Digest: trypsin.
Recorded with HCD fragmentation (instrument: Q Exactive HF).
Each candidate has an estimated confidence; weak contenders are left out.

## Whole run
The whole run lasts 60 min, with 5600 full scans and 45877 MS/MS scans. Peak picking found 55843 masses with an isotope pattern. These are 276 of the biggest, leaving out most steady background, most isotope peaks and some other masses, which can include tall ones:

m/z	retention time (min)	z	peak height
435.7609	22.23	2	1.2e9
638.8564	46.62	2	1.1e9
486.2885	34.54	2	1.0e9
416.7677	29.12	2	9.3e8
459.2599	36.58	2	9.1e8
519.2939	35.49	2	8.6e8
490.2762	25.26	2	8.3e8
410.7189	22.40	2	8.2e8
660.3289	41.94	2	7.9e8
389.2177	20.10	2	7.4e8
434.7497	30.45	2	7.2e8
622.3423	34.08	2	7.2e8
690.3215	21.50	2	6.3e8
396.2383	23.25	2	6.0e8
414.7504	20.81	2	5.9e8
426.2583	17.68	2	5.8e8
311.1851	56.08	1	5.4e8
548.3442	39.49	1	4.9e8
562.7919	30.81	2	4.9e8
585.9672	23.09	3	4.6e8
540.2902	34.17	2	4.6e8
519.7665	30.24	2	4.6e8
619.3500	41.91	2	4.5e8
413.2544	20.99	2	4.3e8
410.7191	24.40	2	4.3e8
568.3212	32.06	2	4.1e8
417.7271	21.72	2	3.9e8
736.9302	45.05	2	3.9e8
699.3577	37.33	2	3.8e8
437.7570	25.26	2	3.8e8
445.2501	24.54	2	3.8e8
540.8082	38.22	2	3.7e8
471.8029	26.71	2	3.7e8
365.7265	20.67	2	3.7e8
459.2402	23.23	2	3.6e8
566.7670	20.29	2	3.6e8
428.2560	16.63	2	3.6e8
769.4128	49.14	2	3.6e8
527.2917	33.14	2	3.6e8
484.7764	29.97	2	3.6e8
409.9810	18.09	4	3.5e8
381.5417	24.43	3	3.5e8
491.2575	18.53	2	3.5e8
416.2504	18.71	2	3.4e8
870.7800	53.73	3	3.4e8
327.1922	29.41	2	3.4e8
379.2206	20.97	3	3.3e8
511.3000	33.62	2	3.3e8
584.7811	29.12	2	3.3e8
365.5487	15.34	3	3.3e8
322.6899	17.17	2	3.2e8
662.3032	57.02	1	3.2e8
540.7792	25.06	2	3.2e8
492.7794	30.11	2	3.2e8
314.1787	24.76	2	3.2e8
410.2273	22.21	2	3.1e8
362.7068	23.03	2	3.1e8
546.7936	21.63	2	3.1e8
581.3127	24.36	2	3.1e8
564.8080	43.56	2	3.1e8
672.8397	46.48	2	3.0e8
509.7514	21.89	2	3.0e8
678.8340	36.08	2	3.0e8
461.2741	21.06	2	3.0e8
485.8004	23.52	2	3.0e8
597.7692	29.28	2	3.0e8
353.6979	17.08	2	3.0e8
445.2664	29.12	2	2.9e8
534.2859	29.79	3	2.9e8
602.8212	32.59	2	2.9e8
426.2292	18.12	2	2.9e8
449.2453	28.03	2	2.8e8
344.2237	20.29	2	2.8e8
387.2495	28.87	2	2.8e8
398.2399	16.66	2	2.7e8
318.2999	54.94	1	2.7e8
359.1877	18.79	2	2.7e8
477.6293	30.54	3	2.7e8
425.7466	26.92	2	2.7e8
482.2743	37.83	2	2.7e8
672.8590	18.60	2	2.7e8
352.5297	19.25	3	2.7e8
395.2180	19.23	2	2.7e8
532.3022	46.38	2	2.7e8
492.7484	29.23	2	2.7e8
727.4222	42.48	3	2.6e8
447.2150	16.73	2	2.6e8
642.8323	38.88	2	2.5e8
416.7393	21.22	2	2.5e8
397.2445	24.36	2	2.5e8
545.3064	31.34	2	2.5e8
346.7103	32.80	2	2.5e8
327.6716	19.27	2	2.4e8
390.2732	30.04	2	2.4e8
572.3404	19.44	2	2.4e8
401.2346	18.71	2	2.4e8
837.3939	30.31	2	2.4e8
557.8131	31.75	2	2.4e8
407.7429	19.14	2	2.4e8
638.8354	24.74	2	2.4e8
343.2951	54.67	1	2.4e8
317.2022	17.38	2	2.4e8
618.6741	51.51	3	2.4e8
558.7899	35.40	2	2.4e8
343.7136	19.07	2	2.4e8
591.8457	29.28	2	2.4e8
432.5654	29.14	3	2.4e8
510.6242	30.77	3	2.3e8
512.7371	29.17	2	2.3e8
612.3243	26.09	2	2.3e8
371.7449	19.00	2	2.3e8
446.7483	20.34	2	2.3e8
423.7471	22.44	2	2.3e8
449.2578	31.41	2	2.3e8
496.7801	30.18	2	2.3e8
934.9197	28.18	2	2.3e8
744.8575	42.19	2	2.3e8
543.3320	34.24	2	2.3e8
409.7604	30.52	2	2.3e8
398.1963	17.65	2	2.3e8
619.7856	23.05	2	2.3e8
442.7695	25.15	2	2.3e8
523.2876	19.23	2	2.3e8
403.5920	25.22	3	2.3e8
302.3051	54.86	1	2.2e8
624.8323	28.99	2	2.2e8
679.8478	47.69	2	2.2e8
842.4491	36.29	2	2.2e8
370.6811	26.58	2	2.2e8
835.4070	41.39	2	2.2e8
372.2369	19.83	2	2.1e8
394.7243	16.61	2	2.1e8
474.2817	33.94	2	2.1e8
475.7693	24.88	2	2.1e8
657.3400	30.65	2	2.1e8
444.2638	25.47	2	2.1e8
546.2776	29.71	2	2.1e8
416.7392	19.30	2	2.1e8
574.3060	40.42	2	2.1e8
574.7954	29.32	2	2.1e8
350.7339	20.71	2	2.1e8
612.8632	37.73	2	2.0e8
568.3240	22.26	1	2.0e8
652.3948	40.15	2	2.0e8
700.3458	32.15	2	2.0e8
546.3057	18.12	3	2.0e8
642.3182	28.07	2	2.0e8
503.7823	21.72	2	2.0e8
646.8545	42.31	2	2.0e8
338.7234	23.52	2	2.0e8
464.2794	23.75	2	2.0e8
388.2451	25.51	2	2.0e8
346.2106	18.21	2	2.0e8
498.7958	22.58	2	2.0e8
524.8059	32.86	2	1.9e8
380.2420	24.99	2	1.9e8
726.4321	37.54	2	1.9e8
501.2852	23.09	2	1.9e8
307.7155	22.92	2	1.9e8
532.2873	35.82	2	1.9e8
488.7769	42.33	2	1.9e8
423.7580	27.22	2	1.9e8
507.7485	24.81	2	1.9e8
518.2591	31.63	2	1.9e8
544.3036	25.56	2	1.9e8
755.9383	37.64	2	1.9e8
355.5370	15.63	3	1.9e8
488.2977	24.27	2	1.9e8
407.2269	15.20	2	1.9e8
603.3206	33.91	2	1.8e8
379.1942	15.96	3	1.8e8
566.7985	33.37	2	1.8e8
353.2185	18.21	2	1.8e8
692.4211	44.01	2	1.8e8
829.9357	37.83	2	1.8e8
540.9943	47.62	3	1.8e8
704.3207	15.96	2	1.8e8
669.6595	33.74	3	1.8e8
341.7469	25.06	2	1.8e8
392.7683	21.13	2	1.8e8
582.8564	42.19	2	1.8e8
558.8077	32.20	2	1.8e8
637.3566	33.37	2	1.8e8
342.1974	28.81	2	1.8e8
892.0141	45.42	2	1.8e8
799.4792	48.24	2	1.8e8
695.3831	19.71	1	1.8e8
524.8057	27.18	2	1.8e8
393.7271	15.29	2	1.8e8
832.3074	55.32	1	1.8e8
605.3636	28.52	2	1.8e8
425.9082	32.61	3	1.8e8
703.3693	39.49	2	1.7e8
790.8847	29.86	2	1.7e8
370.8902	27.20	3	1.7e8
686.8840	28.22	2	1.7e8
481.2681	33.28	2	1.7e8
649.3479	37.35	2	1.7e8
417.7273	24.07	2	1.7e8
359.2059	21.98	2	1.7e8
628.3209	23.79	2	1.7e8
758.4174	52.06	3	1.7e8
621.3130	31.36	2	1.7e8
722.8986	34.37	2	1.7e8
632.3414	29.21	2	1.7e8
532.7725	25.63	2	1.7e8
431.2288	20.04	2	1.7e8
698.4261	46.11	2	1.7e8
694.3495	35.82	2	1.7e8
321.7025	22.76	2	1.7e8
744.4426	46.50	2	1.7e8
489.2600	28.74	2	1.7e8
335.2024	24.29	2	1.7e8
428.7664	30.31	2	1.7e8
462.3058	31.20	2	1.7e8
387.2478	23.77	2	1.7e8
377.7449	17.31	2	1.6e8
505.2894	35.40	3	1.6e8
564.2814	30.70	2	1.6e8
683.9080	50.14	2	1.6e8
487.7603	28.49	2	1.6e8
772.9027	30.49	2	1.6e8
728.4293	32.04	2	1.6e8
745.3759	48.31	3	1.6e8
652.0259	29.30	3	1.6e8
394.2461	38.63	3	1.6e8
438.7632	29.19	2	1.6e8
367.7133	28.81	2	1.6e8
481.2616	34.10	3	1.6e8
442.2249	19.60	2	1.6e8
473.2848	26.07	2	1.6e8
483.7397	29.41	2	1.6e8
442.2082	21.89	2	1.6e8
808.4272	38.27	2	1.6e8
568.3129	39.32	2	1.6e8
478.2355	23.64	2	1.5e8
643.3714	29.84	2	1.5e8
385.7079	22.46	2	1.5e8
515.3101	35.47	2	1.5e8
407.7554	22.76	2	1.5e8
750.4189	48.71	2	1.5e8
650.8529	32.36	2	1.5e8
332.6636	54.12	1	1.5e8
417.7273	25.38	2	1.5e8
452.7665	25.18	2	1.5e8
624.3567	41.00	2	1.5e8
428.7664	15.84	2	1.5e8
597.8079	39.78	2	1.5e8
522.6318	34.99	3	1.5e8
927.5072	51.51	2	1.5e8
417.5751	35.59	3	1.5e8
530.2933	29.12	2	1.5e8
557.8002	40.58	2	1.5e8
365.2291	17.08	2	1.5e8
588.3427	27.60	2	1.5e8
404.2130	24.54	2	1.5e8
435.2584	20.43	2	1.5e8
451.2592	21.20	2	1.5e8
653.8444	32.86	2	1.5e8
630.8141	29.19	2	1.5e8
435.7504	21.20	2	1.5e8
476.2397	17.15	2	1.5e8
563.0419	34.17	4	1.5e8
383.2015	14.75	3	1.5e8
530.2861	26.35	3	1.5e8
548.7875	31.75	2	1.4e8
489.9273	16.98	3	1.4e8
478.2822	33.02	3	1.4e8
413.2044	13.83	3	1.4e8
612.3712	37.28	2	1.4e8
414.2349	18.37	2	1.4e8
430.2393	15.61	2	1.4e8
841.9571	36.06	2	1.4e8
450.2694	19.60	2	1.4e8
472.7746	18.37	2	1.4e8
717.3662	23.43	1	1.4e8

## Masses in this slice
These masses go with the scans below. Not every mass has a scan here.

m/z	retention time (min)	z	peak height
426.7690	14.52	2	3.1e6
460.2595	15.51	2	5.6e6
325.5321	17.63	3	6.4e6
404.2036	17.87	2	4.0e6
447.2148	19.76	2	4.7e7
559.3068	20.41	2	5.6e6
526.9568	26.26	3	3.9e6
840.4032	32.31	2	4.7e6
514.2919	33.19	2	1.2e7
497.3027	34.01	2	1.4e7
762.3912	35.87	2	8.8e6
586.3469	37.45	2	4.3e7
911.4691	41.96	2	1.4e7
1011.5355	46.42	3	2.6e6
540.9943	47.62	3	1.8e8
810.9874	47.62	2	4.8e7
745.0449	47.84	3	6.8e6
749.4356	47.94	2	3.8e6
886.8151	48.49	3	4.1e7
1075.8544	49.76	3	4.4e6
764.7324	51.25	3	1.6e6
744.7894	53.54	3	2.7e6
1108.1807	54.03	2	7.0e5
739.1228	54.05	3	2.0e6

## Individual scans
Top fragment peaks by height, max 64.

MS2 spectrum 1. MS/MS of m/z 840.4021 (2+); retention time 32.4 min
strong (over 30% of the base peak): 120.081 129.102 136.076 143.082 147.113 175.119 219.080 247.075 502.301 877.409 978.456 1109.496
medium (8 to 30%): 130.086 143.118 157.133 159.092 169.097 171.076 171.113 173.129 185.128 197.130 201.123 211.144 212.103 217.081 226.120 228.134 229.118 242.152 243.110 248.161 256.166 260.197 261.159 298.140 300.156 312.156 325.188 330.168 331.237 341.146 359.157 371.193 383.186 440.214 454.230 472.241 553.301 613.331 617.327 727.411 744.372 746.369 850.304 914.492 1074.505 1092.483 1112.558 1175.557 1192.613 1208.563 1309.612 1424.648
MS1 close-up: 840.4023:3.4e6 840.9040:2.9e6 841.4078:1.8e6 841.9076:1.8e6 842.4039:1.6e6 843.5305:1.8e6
Labelled peaks: 147.113 = y1 +K, 260.197 = y2 +I, 331.237 = y3 +A, 502.301 = y5 +GN, 617.327 = y6 +D, 746.369 = y7 +E, 877.409 = y8 +M, 978.456 = y9 +T, 1109.496 = y10 +M, 1208.563 = y11 +V, 1309.612 = y12 +T, 1424.648 = y13 +D, 143.082 = b2 +AA, 256.166 = b3 +L, 371.193 = b4 +D, 472.241 = b5 +T, 129.102 = y1-H2O, 130.086 = y1-NH3, 454.230 = b5-H2O, 553.301 = b6-H2O, 157.133 = int. AL-CO, 173.129 = int. TV-CO, 185.128 = int. AL, 201.123 = int. TV, 217.081 = int. DT, 229.118 = int. LD, 243.110 = int. GNA, 300.156 = int. ALD, 312.156 = int. LDT-H2O, 330.168 = int. LDT
Candidate: AALDTVMTMEDGNAIK
Certainty: secure

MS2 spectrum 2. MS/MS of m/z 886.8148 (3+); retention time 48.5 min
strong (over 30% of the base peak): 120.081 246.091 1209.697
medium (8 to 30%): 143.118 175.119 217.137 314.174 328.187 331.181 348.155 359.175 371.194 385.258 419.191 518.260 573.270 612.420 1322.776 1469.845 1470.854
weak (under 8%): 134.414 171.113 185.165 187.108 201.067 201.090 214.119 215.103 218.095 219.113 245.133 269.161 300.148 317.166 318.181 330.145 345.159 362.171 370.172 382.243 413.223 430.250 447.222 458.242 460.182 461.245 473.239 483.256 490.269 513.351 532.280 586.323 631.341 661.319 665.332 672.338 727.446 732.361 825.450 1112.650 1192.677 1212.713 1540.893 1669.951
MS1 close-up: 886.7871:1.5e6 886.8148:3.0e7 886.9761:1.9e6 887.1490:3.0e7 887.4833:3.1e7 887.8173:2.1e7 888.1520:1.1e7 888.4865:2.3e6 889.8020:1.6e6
Labelled peaks: 175.119 = y1 +R, 385.258 = y3 +PI, 513.351 = y4 +K, 612.420 = y5 +V, 727.446 = y6 +D, 1112.650 = y10, 1209.697 = y11 +P, 1322.776 = y12 +L, 1469.845 = y13 +F, 1540.893 = y14 +A, 246.091 = b3 +GGM, 359.175 = b4 +I, 458.242 = b5 +V, 573.270 = b6 +D, 672.338 = b7 +V, 1192.677 = y11-NH3, 218.095 = a3, 331.181 = a4, 430.250 = a5, 143.118 = int. GI-CO, 171.113 = int. GI, 187.108 = int. VD-CO, 215.103 = int. VD, 217.137 = int. MI-CO, 219.113 = int. AF, 245.133 = int. MI, 318.181 = int. FGI, 328.187 = int. IVD, 330.145 = int. EAF-H2O, 348.155 = int. EAF, 362.171 = int. DVF, 370.172 = int. PGSQ, 371.194 = int. GIEA, 419.191 = int. DVFG, 447.222 = int. FGIE, 483.256 = int. PGSQI, 120.081 = immonium F, 1470.854 = y13 isotope
Candidate: GGMIVDVFGIEAFLPGSQIDVKPIR
Certainty: secure

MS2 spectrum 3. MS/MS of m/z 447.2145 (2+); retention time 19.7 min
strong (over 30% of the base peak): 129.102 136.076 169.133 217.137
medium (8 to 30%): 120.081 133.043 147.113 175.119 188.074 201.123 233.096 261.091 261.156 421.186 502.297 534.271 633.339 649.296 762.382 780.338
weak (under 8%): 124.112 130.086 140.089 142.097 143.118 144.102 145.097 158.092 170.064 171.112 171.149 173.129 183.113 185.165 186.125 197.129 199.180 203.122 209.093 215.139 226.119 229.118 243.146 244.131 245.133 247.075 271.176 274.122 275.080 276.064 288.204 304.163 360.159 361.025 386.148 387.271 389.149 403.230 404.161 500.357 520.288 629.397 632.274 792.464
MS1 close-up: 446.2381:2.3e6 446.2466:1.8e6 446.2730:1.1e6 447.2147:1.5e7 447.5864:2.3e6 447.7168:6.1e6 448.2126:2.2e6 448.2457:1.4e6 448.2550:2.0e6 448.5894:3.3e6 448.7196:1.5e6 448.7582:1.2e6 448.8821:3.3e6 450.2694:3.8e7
Labelled peaks: 175.119 = y1 +R, 304.163 = y2 +E, 403.230 = y3 +V, 502.297 = y4 +V, 633.339 = y5 +M, 762.382 = y6 +E, 261.091 = b2 +ME, 158.092 = y1-NH3, 233.096 = a2
Candidate: MEMVVER
Certainty: probable

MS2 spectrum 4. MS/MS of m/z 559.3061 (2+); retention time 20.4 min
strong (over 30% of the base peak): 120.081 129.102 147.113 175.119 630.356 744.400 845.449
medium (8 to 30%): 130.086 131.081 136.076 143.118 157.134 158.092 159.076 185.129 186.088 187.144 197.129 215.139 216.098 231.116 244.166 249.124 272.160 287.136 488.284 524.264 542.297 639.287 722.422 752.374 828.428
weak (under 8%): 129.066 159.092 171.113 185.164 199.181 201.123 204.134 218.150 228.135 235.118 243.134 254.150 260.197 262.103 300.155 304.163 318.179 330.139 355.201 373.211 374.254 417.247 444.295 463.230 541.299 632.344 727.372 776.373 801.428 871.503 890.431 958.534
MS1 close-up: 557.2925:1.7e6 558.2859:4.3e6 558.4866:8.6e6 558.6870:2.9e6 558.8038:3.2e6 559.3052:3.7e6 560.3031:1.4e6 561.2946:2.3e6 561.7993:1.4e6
Labelled peaks: 175.119 = y1 +R, 304.163 = y2 +E, 417.247 = y3 +L, 488.284 = y4 +A, 630.356 = y6 +AA, 744.400 = y7 +N, 845.449 = y8 +T, 958.534 = y9 +I, 159.076 = b2 +TG, 272.160 = b3 +I, 373.211 = b4 +T, 158.092 = y1-NH3, 287.136 = y2-NH3, 542.297 = y5-NH3, 727.372 = y7-NH3, 828.428 = y8-NH3, 254.150 = b3-H2O, 355.201 = b4-H2O, 131.081 = a2, 244.166 = a3, 143.118 = int. GI-CO, 157.134 = int. AL-CO, 171.113 = int. GI, 185.129 = int. AL, 186.088 = int. NA, 187.144 = int. IT-CO, 197.129 = int. IT-H2O, 215.139 = int. IT, 216.098 = int. TN, 243.134 = int. LE
Candidate: TGITNAAALER picked at isotope +1
Certainty: secure

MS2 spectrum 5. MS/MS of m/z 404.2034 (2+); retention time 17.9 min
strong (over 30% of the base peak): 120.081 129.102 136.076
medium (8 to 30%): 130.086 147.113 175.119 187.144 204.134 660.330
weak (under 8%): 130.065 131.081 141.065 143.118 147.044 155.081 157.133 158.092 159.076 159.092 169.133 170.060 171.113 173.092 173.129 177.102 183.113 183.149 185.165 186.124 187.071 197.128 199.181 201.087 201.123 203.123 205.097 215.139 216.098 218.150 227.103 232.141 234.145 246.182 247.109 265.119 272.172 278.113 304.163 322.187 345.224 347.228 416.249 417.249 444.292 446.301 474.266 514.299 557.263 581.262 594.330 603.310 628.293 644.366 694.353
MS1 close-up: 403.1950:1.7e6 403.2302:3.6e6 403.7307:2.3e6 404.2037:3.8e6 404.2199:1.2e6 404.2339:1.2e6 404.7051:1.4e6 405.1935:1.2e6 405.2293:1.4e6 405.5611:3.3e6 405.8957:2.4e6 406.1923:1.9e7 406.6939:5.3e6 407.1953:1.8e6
Labelled peaks: 175.119 = y1 +R, 232.141 = y2 +G, 345.224 = y3 +I, 474.266 = y4 +E, 603.310 = y5 +E, 660.330 = y6 +G, 205.097 = b2 +FG, 158.092 = y1-NH3, 177.102 = a2, 120.081 = immonium F
Candidate: FGEEIGR
Certainty: secure

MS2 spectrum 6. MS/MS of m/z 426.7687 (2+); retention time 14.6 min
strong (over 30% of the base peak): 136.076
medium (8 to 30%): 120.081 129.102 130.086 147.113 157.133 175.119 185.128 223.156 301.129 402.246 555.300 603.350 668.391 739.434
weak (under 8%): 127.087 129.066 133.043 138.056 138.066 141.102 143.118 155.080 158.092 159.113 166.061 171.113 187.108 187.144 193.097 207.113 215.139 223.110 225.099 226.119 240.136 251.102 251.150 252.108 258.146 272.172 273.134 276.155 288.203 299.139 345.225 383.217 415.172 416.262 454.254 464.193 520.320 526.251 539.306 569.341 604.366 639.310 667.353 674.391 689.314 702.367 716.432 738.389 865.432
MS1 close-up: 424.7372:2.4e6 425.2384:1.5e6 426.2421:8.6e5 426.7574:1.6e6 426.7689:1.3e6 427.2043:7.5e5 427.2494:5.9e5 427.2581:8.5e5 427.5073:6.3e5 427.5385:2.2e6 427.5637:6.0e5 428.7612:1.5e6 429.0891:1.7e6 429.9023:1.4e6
Labelled peaks: 147.113 = y1 +K, 569.341 = y5, 739.434 = y7 +AV, 185.128 = b2 +IA, 129.102 = y1-H2O, 130.086 = y1-NH3, 157.133 = a2
Candidate: IAVAHTLK
Certainty: uncertain

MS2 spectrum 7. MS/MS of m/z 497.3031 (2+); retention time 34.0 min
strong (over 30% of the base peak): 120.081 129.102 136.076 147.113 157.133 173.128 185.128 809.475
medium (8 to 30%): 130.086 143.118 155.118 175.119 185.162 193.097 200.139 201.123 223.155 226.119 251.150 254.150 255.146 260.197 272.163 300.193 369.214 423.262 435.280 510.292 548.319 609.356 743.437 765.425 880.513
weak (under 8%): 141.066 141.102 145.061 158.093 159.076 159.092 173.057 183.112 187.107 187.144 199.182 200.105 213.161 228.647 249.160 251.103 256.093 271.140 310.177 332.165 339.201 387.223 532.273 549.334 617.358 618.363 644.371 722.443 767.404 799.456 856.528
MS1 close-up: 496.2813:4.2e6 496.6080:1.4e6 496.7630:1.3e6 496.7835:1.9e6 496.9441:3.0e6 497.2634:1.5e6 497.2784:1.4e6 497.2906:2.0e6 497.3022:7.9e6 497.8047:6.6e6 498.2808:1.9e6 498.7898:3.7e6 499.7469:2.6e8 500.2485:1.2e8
Labelled peaks: 147.113 = y1 +K, 260.197 = y2 +L, 423.262 = y3 +Y, 510.292 = y4 +S, 609.356 = y5 +V, 722.443 = y6 +L, 809.475 = y7 +S, 880.513 = y8 +A, 185.128 = b2 +IA, 272.163 = b3 +S, 129.102 = y1-H2O, 130.086 = y1-NH3, 254.150 = b3-H2O, 157.133 = a2, 141.066 = int. AS-H2O, 159.076 = int. AS, 173.128 = int. SL-CO, 183.112 = int. SL-H2O, 187.107 = int. VS, 201.123 = int. SL, 213.161 = int. LV, 251.103 = int. SY, 300.193 = int. SLV, 387.223 = int. SLVS, 136.076 = immonium Y
Candidate: IASLVSYLK
Certainty: secure

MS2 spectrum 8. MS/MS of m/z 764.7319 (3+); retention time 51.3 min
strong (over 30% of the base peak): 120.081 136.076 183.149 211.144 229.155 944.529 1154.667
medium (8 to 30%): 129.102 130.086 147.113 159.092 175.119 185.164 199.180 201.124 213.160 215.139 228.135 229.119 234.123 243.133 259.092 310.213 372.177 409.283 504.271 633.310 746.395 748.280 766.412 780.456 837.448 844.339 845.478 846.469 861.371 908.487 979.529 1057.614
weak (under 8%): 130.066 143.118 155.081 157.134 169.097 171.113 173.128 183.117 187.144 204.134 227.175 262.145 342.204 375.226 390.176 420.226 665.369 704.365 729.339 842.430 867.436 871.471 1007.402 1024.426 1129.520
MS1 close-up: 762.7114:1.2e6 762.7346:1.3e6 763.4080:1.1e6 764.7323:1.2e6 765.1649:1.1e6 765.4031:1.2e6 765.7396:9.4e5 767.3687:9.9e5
Labelled peaks: 147.113 = y1 +K, 665.369 = y5, 766.412 = y6 +T, 837.448 = y7 +A, 908.487 = y8 +A, 979.529 = y9 +A, 229.119 = b2 +ID, 729.339 = b7, 842.430 = b8 +L, 129.102 = y1-H2O, 130.086 = y1-NH3, 420.226 = y3-H2O, 201.124 = a2, 372.177 = int. IEE, 136.076 = immonium Y
Candidate: IDDNVTALIEEVAAATVQQYK picked at isotope +1
Certainty: probable

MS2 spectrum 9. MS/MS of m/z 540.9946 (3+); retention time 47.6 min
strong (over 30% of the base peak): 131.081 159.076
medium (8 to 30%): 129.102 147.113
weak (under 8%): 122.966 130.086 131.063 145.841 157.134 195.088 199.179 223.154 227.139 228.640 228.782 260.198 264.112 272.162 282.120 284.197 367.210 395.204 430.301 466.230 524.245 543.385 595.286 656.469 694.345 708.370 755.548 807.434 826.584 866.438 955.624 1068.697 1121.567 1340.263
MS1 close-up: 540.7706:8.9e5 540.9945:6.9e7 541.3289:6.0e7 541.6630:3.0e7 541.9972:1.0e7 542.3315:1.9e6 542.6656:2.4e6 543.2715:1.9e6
Labelled peaks: 147.113 = y1 +K, 260.198 = y2 +L, 430.301 = y4 +GL, 543.385 = y5 +L, 656.469 = y6 +I, 755.548 = y7 +V, 826.584 = y8 +A, 955.624 = y9 +E, 1068.697 = y10 +L, 159.076 = b2 +SA, 272.162 = b3 +L, 866.438 = b9, 129.102 = y1-H2O, 130.086 = y1-NH3, 131.081 = a2, 195.088 = int. GH, 264.112 = int. SGH-H2O, 282.120 = int. SGH, 284.197 = int. AVI, 395.204 = int. LSGH
Candidate: SALSGHLEAVILGLLK
Certainty: secure

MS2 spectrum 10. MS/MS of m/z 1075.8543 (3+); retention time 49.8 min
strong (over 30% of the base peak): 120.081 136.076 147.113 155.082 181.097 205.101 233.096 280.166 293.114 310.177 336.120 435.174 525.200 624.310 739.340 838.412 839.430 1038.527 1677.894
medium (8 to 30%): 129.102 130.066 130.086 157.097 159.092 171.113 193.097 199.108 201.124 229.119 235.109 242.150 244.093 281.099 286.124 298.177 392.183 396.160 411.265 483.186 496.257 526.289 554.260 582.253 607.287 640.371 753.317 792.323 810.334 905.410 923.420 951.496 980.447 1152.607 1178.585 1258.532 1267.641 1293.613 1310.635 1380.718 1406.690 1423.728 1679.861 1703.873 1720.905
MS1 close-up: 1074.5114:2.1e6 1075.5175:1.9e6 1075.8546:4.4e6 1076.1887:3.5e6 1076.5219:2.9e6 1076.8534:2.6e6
Labelled peaks: 147.113 = y1 +K, 310.177 = y2 +Y, 496.257 = y3 +W, 1310.635 = y10, 1423.728 = y11 +L, 1720.905 = y14 +PTV, 233.096 = b2 +TM, 396.160 = b3 +Y, 525.200 = b4 +E, 753.317 = b6 +VE, 810.334 = b7 +G, 923.420 = b8 +I, 980.447 = b9 +G, 1258.532 = b11 +YD, 129.102 = y1-H2O, 130.086 = y1-NH3, 607.287 = y4-H2O, 1178.585 = y9-NH3, 1293.613 = y10-NH3, 1406.690 = y11-NH3, 1703.873 = y14-NH3, 792.323 = b7-H2O, 905.410 = b8-H2O, 205.101 = a2, 171.113 = int. GI, 181.097 = int. PT-H2O, 199.108 = int. PT, 201.124 = int. TV, 229.119 = int. EV, 280.166 = int. VPT-H2O, 293.114 = int. YE, 298.177 = int. VPT, 336.120 = int. GYD, 392.183 = int. YEV, 483.186 = int. GYDF, 526.289 = int. PTVLD, 120.081 = immonium F, 136.076 = immonium Y, 159.092 = immonium W
Candidate: TMYEVEGIGYDFVPTVLDRSLVDQ[+0.9840]WYK picked at isotope +1
Certainty: favoured
Other possibilities: TMYEVEGIGYDFVPTVLDRSLVDQWYK picked at isotope +2 [outside chance]

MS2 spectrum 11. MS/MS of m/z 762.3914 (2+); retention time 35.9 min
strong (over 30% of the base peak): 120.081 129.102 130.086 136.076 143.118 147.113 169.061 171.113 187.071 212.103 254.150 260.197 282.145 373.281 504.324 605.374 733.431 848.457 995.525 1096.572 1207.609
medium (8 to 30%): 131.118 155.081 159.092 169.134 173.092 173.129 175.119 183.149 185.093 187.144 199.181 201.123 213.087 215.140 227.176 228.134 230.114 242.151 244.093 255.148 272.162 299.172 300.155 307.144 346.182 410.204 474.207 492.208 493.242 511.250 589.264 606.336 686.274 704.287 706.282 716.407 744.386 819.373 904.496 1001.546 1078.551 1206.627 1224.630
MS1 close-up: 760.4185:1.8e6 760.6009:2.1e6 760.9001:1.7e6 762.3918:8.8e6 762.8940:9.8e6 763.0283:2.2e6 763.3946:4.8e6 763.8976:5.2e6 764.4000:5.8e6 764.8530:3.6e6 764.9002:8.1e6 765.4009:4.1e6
Labelled peaks: 147.113 = y1 +K, 260.197 = y2 +L, 373.281 = y3 +L, 504.324 = y4 +M, 605.374 = y5 +T, 733.431 = y6 +Q, 848.457 = y7 +D, 995.525 = y8 +F, 1096.572 = y9 +T, 1224.630 = y10 +Q, 187.071 = b2 +EG, 300.155 = b3 +I, 129.102 = y1-H2O, 130.086 = y1-NH3, 716.407 = y6-NH3, 1206.627 = y10-H2O, 1207.609 = y10-NH3, 169.061 = b2-H2O, 282.145 = b3-H2O, 410.204 = b4-H2O, 511.250 = b5-H2O, 272.162 = a3, 143.118 = int. GI-CO, 171.113 = int. GI, 199.181 = int. LL-CO, 212.103 = int. QT-H2O, 227.176 = int. LL, 230.114 = int. QT, 242.151 = int. IQ, 244.093 = int. DQ, 299.172 = int. GIQ, 346.182 = int. TML, 492.208 = int. QTFD, 120.081 = immonium F
Candidate: EGIQTFDQTMLLK
Certainty: secure

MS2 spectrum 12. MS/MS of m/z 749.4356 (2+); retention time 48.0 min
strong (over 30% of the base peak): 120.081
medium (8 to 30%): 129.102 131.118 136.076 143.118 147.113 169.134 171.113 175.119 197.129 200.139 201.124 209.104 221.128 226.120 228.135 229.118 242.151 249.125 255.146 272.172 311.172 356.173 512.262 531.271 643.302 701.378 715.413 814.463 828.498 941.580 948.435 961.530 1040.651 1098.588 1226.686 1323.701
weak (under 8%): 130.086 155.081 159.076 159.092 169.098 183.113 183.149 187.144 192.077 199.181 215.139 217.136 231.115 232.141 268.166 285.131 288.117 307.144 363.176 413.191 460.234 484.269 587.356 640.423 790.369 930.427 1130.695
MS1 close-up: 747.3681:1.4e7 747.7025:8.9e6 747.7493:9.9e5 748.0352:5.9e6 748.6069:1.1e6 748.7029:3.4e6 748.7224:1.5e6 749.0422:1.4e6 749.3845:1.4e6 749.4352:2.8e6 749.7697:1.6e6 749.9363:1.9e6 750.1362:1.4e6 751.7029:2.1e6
Labelled peaks: 175.119 = y1 +R, 232.141 = y2 +G, 587.356 = y5 +LLE, 715.413 = y6 +Q, 828.498 = y7 +L, 941.580 = y8 +L, 1040.651 = y9 +V, 171.113 = b2 +GI, 311.172 = b4-H2O, 143.118 = a2
Candidate: GITGEVLLQLLEGR
Certainty: secure
Another precursor seems to contribute: AHFGVMFTGVNLTFFPQHFLGLAGMPR, charge 4, m/z 748.88; its peaks: 209.104 = b2, 272.172 = y2, 356.173 = b3, 413.191 = b4, 460.234 = y4, 512.262 = b5, 531.271 = y5, 643.302 = b6, 701.378 = y7, 790.369 = b7, 814.463 = y8, 961.530 = y9, 1098.588 = y10, 1323.701 = y12

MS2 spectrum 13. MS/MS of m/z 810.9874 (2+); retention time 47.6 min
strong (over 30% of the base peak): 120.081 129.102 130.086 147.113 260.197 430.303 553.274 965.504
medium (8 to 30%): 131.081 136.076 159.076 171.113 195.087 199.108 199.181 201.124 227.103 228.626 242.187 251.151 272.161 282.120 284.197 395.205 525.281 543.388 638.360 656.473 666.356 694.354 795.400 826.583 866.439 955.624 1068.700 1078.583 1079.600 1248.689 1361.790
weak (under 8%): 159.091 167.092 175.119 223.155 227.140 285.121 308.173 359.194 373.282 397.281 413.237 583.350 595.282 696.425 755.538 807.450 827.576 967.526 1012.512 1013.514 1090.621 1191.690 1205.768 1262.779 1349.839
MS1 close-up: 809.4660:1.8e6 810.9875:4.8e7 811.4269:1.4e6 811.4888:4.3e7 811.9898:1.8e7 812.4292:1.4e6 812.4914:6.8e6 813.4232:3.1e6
Same neutral mass as scan 9, at another charge and at about the same time. Recurring here: that scan's y2, y4, y5, y6, y7, y8, y9 and y10.
Labelled peaks: 147.113 = y1 +K, 260.197 = y2 +L, 373.282 = y3 +L, 430.303 = y4 +G, 543.388 = y5 +L, 656.473 = y6 +I, 755.538 = y7 +V, 826.583 = y8 +A, 955.624 = y9 +E, 1068.700 = y10 +L, 1205.768 = y11 +H, 1262.779 = y12 +G, 1349.839 = y13 +S, 159.076 = b2 +SA, 272.161 = b3 +L, 359.194 = b4 +S, 553.274 = b6 +GH, 666.356 = b7 +L, 795.400 = b8 +E, 866.439 = b9 +A, 965.504 = b10 +V, 1078.583 = b11 +I, 1191.690 = b12 +L, 1248.689 = b13 +G, 1361.790 = b14 +L, 129.102 = y1-H2O, 130.086 = y1-NH3, 242.187 = y2-H2O, 131.081 = a2, 525.281 = a6, 638.360 = a7, 167.092 = int. GH-CO, 171.113 = int. AV, 195.087 = int. GH, 201.124 = int. LS, 223.155 = int. HL-CO, 251.151 = int. HL, 282.120 = int. SGH, 284.197 = int. AVI, 308.173 = int. GHL, 395.205 = int. LSGH, 397.281 = int. AVIL
Candidate: SALSGHLEAVILGLLK
Certainty: secure

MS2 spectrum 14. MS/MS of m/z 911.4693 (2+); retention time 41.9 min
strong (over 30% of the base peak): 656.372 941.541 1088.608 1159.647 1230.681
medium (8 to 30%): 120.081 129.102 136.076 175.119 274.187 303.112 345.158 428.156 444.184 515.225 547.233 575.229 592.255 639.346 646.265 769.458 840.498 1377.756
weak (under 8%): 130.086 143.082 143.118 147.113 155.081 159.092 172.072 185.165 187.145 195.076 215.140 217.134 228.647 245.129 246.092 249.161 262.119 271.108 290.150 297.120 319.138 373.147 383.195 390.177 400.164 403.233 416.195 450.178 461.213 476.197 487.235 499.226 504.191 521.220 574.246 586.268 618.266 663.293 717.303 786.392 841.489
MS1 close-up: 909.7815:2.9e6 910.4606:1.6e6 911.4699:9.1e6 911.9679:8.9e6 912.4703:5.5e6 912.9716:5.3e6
Labelled peaks: -
Candidate: no peptide assigned

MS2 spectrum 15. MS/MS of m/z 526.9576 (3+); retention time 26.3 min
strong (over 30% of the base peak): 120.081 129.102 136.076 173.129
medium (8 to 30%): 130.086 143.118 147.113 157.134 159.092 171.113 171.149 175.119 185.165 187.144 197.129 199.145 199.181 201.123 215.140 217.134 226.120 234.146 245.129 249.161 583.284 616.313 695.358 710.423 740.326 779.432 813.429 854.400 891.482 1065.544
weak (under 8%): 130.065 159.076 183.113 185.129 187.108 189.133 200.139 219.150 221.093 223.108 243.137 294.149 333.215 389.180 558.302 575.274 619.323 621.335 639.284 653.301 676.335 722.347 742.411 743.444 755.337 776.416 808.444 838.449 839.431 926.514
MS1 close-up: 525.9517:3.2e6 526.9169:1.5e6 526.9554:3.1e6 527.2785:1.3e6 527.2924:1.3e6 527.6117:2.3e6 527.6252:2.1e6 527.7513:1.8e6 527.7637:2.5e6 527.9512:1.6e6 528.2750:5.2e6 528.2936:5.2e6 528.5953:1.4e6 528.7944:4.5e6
Labelled peaks: 147.113 = y1 +K, 234.146 = y2 +S, 333.215 = y3 +V, 776.416 = y7, 243.137 = b4++, 616.313 = b5 +M, 129.102 = y1-H2O, 130.086 = y1-NH3, 215.140 = y4-NH3++, 226.120 = b2-NH3
Candidate: NKLEMIASENIVSK picked at isotope +3
Certainty: probable

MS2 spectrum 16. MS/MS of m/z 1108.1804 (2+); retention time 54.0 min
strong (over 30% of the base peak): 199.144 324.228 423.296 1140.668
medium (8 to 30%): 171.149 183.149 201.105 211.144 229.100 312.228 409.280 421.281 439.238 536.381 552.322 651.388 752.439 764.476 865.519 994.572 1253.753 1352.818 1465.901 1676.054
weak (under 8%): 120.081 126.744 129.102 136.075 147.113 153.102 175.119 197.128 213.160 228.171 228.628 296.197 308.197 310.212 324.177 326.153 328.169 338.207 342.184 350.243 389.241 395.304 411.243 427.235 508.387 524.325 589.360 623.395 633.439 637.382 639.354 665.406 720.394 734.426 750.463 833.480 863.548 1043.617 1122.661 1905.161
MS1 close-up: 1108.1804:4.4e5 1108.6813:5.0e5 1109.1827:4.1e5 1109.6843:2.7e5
Labelled peaks: 147.113 = y1 +K, 389.241 = y3 +LE, 589.360 = y5 +SI, 720.394 = y6 +M, 833.480 = y7 +I, 1043.617 = y9 +PI, 1140.668 = y10 +P, 1253.753 = y11 +L, 1352.818 = y12 +V, 1465.901 = y13 +L, 1676.054 = y15 +PI, 199.144 = b2 +VV, 312.228 = b3 +L, 409.280 = b4 +P, 637.382 = b6 +MP, 750.463 = b7 +I, 863.548 = b8 +L, 129.102 = y1-H2O, 1122.661 = y10-H2O, 171.149 = a2, 308.197 = int. LPP, 310.212 = int. VLP, 324.228 = int. PIL, 326.153 = int. PMP, 342.184 = int. LPM, 421.281 = int. LPPI, 423.296 = int. PILV, 439.238 = int. LPMP, 536.381 = int. PILVL, 552.322 = int. PMPIL, 639.354 = int. PPIIMS, 651.388 = int. PMPILV
Candidate: VVLPMPILVLPPIIMSILEK
Certainty: secure

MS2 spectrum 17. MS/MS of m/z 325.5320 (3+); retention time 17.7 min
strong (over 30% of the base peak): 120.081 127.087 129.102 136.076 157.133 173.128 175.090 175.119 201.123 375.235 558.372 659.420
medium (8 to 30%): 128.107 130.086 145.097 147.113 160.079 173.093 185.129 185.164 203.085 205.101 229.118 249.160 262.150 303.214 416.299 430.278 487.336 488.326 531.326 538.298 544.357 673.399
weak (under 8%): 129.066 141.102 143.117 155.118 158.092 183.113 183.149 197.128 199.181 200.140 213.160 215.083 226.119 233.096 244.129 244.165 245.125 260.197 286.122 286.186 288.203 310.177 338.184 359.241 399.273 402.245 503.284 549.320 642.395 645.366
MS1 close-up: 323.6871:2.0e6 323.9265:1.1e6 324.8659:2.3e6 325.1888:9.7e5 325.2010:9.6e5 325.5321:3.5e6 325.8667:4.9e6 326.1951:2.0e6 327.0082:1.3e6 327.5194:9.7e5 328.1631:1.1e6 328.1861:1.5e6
Labelled peaks: 147.113 = y1 +K, 303.214 = y2 +R, 416.299 = y3 +I, 487.336 = y4 +A, 558.372 = y5 +A, 659.420 = y6 +T, 185.129 = b2 +LA, 129.102 = y1-H2O, 130.086 = y1-NH3, 286.186 = y2-NH3, 399.273 = y3-NH3, 200.140 = y3-NH3++, 642.395 = y6-NH3, 157.133 = a2, 226.119 = int. TAA-H2O, 244.129 = int. TAA
Candidate: LAMTAAIRK
Certainty: secure

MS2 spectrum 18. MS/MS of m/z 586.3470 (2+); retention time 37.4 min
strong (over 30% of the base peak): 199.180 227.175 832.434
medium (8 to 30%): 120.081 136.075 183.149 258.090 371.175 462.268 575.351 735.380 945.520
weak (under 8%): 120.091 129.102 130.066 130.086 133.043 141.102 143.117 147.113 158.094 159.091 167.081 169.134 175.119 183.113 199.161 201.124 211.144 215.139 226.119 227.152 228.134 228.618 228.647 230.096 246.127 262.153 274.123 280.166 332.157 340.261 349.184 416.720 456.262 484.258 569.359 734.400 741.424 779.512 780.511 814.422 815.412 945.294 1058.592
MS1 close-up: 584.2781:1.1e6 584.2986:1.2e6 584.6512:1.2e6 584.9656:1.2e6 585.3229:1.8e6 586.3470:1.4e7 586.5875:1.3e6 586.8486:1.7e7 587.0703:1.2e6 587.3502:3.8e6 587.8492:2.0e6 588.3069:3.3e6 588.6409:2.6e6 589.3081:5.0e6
Labelled peaks: 175.119 = y1 +R, 262.153 = y2 +S, 349.184 = y3 +S, 462.268 = y4 +I, 575.351 = y5 +L, 735.380 = y6 +C[+57.0215], 832.434 = y7 +P, 416.720 = y7++, 945.520 = y8 +L, 227.175 = b2 +LI, 340.261 = b3 +L, 158.094 = y1-NH3, 332.157 = y3-NH3, 814.422 = y7-H2O, 815.412 = y7-NH3, 199.180 = a2, 183.113 = int. IS-H2O, 183.149 = int. LP-CO, 201.124 = int. IS, 211.144 = int. LP, 230.096 = int. PC[+57.0215]-CO, 246.127 = int. C[+57.0215]L-CO, 258.090 = int. PC[+57.0215], 274.123 = int. C[+57.0215]L, 371.175 = int. LPC[+57.0215], 484.258 = int. ILPC[+57.0215], 133.043 = immonium C(cam)
Candidate: LILPC[+57.0215]LISSR
Certainty: secure

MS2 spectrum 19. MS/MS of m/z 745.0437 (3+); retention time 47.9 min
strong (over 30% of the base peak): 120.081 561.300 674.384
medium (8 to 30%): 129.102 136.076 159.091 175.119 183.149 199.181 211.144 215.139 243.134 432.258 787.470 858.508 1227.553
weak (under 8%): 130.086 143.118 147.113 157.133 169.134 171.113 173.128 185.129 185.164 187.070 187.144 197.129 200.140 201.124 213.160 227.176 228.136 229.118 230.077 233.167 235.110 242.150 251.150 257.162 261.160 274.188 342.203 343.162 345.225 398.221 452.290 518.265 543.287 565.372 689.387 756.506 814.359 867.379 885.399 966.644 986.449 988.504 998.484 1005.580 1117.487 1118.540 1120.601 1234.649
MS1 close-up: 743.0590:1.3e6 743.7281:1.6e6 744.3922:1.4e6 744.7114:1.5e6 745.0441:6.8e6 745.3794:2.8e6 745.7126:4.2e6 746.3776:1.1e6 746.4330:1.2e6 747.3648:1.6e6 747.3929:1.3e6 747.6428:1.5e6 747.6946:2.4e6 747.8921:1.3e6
Labelled peaks: 175.119 = y1 +R, 274.188 = y2 +V, 345.225 = y3 +A, 432.258 = y4 +S, 561.300 = y5 +E, 674.384 = y6 +L, 787.470 = y7 +L, 858.508 = y8 +A, 1005.580 = y9 +F, 1120.601 = y10 +D, 1234.649 = y11 +N, 171.113 = b2 +IG, 814.359 = b7, 885.399 = b8 +A, 998.484 = b9 +L, 1227.553 = b11 +ND, 257.162 = y2-NH3, 543.287 = y5-H2O, 518.265 = b5-H2O, 143.118 = a2, 157.133 = int. AL-CO, 185.129 = int. AL, 187.070 = int. DA, 199.181 = int. LL-CO, 200.140 = int. LN-CO, 215.139 = int. LE-CO, 227.176 = int. LL, 228.136 = int. LN, 230.077 = int. ND, 243.134 = int. LE, 343.162 = int. LND, 120.081 = immonium F, 136.076 = immonium Y
Candidate: IGYTTYDALNDFALLESAVR picked at isotope +1
Certainty: secure

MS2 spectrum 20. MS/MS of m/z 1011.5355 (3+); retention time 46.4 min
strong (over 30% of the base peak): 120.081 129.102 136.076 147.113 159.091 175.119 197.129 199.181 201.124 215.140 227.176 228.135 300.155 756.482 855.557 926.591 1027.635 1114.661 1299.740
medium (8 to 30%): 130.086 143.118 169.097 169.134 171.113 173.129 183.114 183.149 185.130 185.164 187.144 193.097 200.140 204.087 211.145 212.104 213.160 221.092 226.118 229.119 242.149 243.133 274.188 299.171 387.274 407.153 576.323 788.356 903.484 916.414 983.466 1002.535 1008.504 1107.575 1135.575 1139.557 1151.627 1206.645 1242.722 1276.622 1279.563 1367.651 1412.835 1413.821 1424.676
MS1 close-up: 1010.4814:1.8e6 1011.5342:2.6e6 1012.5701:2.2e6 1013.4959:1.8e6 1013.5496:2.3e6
Labelled peaks: 147.113 = y1 +K, 1008.504 = y8, 1107.575 = y9 +V, 1206.645 = y10 +V, 227.176 = b2 +IL, 1151.627 = b9, 576.323 = b9++, 129.102 = y1-H2O, 130.086 = y1-NH3, 200.140 = y2-H2O, 201.124 = y2-NH3, 199.181 = a2, 120.081 = immonium F, 136.076 = immonium Y
Candidate: ILLYYDKEIPYSVEVVVEQFKEEAK picked at isotope +1
Certainty: probable

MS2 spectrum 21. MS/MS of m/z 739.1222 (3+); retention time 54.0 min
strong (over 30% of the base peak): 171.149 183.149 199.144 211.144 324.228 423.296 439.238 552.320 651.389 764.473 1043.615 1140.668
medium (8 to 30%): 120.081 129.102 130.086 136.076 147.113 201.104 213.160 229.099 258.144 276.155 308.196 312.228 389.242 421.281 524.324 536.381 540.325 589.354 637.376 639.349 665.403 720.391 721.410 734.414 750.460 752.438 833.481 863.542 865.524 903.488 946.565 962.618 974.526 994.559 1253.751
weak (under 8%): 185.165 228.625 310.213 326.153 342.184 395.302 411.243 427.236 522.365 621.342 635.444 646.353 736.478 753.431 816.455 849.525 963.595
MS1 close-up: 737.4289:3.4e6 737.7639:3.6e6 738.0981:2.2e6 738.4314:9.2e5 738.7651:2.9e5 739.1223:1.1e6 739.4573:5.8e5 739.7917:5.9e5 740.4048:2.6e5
The same neutral mass as scan 16, at another charge and at about the same time. Recurring here: scan 16's y1, y3, y5, y6, y7, y9, y10 and y11.
Labelled peaks: 147.113 = y1 +K, 276.155 = y2 +E, 389.242 = y3 +L, 589.354 = y5 +SI, 720.391 = y6 +M, 833.481 = y7 +I, 946.565 = y8 +I, 1043.615 = y9 +P, 1140.668 = y10 +P, 1253.751 = y11 +L, 199.144 = b2 +VV, 312.228 = b3 +L, 540.325 = b5 +PM, 637.376 = b6 +P, 750.460 = b7 +I, 863.542 = b8 +L, 962.618 = b9 +V, 129.102 = y1-H2O, 130.086 = y1-NH3, 258.144 = y2-H2O, 816.455 = y7-NH3, 171.149 = a2, 183.149 = int. LP-CO, 185.165 = int. VL-CO, 201.104 = int. PM-CO, 211.144 = int. LP, 213.160 = int. VL, 229.099 = int. PM, 308.196 = int. LPP, 310.213 = int. VLP, 324.228 = int. PIL, 326.153 = int. PMP, 342.184 = int. LPM, 421.281 = int. LPPI, 423.296 = int. PILV, 439.238 = int. LPMP, 536.381 = int. PILVL, 552.320 = int. PMPIL, 639.349 = int. PPIIMS, 651.389 = int. PMPILV
Candidate: VVLPMPILVLPPIIMSILEK
Certainty: secure

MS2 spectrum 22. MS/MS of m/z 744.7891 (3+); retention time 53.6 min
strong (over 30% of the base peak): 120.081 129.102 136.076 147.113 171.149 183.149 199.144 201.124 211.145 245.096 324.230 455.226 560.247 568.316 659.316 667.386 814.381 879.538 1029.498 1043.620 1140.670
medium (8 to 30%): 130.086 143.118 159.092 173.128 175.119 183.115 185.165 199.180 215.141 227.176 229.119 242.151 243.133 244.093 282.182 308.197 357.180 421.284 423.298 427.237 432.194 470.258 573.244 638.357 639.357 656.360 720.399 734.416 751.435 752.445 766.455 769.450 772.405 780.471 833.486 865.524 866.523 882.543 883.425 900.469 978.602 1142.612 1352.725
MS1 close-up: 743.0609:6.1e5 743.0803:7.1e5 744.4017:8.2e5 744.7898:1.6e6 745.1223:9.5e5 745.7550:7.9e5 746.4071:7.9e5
Labelled peaks: 147.113 = y1 +K, 720.399 = y6, 833.486 = y7 +I, 1043.620 = y9 +PI, 1140.670 = y10 +P, 199.144 = b2 +VV, 766.455 = b7, 879.538 = b8 +L, 978.602 = b9 +V, 129.102 = y1-H2O, 130.086 = y1-NH3, 171.149 = a2, 308.197 = int. LPP, 324.230 = int. PIL, 421.284 = int. LPPI, 423.298 = int. PILV, 568.316 = int. PM[+15.9949]PIL, 639.357 = int. PPIIMS, 667.386 = int. PM[+15.9949]PILV
Candidate: VVLPM[+15.9949]PILVLPPIIMSILEK picked at isotope +1
Certainty: probable

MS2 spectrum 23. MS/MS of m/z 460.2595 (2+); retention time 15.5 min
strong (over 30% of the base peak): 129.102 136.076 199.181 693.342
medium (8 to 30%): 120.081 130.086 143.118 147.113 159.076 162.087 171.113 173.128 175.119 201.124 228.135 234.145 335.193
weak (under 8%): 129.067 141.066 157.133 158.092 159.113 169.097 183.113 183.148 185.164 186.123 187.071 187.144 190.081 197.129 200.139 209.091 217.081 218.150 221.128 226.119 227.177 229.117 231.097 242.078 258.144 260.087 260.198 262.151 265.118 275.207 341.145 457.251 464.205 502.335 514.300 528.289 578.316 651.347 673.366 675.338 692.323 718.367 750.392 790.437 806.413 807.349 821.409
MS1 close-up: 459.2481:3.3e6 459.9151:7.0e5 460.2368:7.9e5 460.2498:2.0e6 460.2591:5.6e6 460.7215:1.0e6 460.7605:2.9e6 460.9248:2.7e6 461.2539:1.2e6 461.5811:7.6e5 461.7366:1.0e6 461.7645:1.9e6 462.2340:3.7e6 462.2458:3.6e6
Labelled peaks: 147.113 = y1 +K, 234.145 = y2 +S, 335.193 = y3 +T, 578.316 = y6 +GSV, 693.342 = y7 +D, 227.177 = b2 +LI, 129.102 = y1-H2O, 130.086 = y1-NH3, 675.338 = y7-H2O, 199.181 = a2, 242.078 = int. DGS-H2O, 260.087 = int. DGS
Candidate: LIDGSVTSK
Certainty: probable

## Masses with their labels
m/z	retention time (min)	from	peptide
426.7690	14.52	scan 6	IAVAHTLK (uncertain)
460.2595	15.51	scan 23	LIDGSVTSK
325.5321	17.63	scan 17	LAMTAAIRK
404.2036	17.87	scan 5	FGEEIGR
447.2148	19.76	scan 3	MEMVVER
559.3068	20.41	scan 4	TGITNAAALER picked at isotope +1
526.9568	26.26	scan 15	NKLEMIASENIVSK picked at isotope +3
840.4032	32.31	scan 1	AALDTVMTMEDGNAIK
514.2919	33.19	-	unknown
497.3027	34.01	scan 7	IASLVSYLK
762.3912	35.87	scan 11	EGIQTFDQTMLLK
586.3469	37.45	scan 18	LILPC[+57.0215]LISSR
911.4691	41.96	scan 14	unknown
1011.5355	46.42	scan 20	ILLYYDKEIPYSVEVVVEQFKEEAK picked at isotope +1
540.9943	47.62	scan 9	SALSGHLEAVILGLLK
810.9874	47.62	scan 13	SALSGHLEAVILGLLK
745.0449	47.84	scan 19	IGYTTYDALNDFALLESAVR picked at isotope +1
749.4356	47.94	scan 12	GITGEVLLQLLEGR
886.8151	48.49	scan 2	GGMIVDVFGIEAFLPGSQIDVKPIR
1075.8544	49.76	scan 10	TMYEVEGIGYDFVPTVLDRSLVDQ[+0.9840]WYK picked at isotope +1 (uncertain)
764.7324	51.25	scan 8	IDDNVTALIEEVAAATVQQYK picked at isotope +1
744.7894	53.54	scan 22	VVLPM[+15.9949]PILVLPPIIMSILEK picked at isotope +1
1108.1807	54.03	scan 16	VVLPMPILVLPPIIMSILEK
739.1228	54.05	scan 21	VVLPMPILVLPPIIMSILEK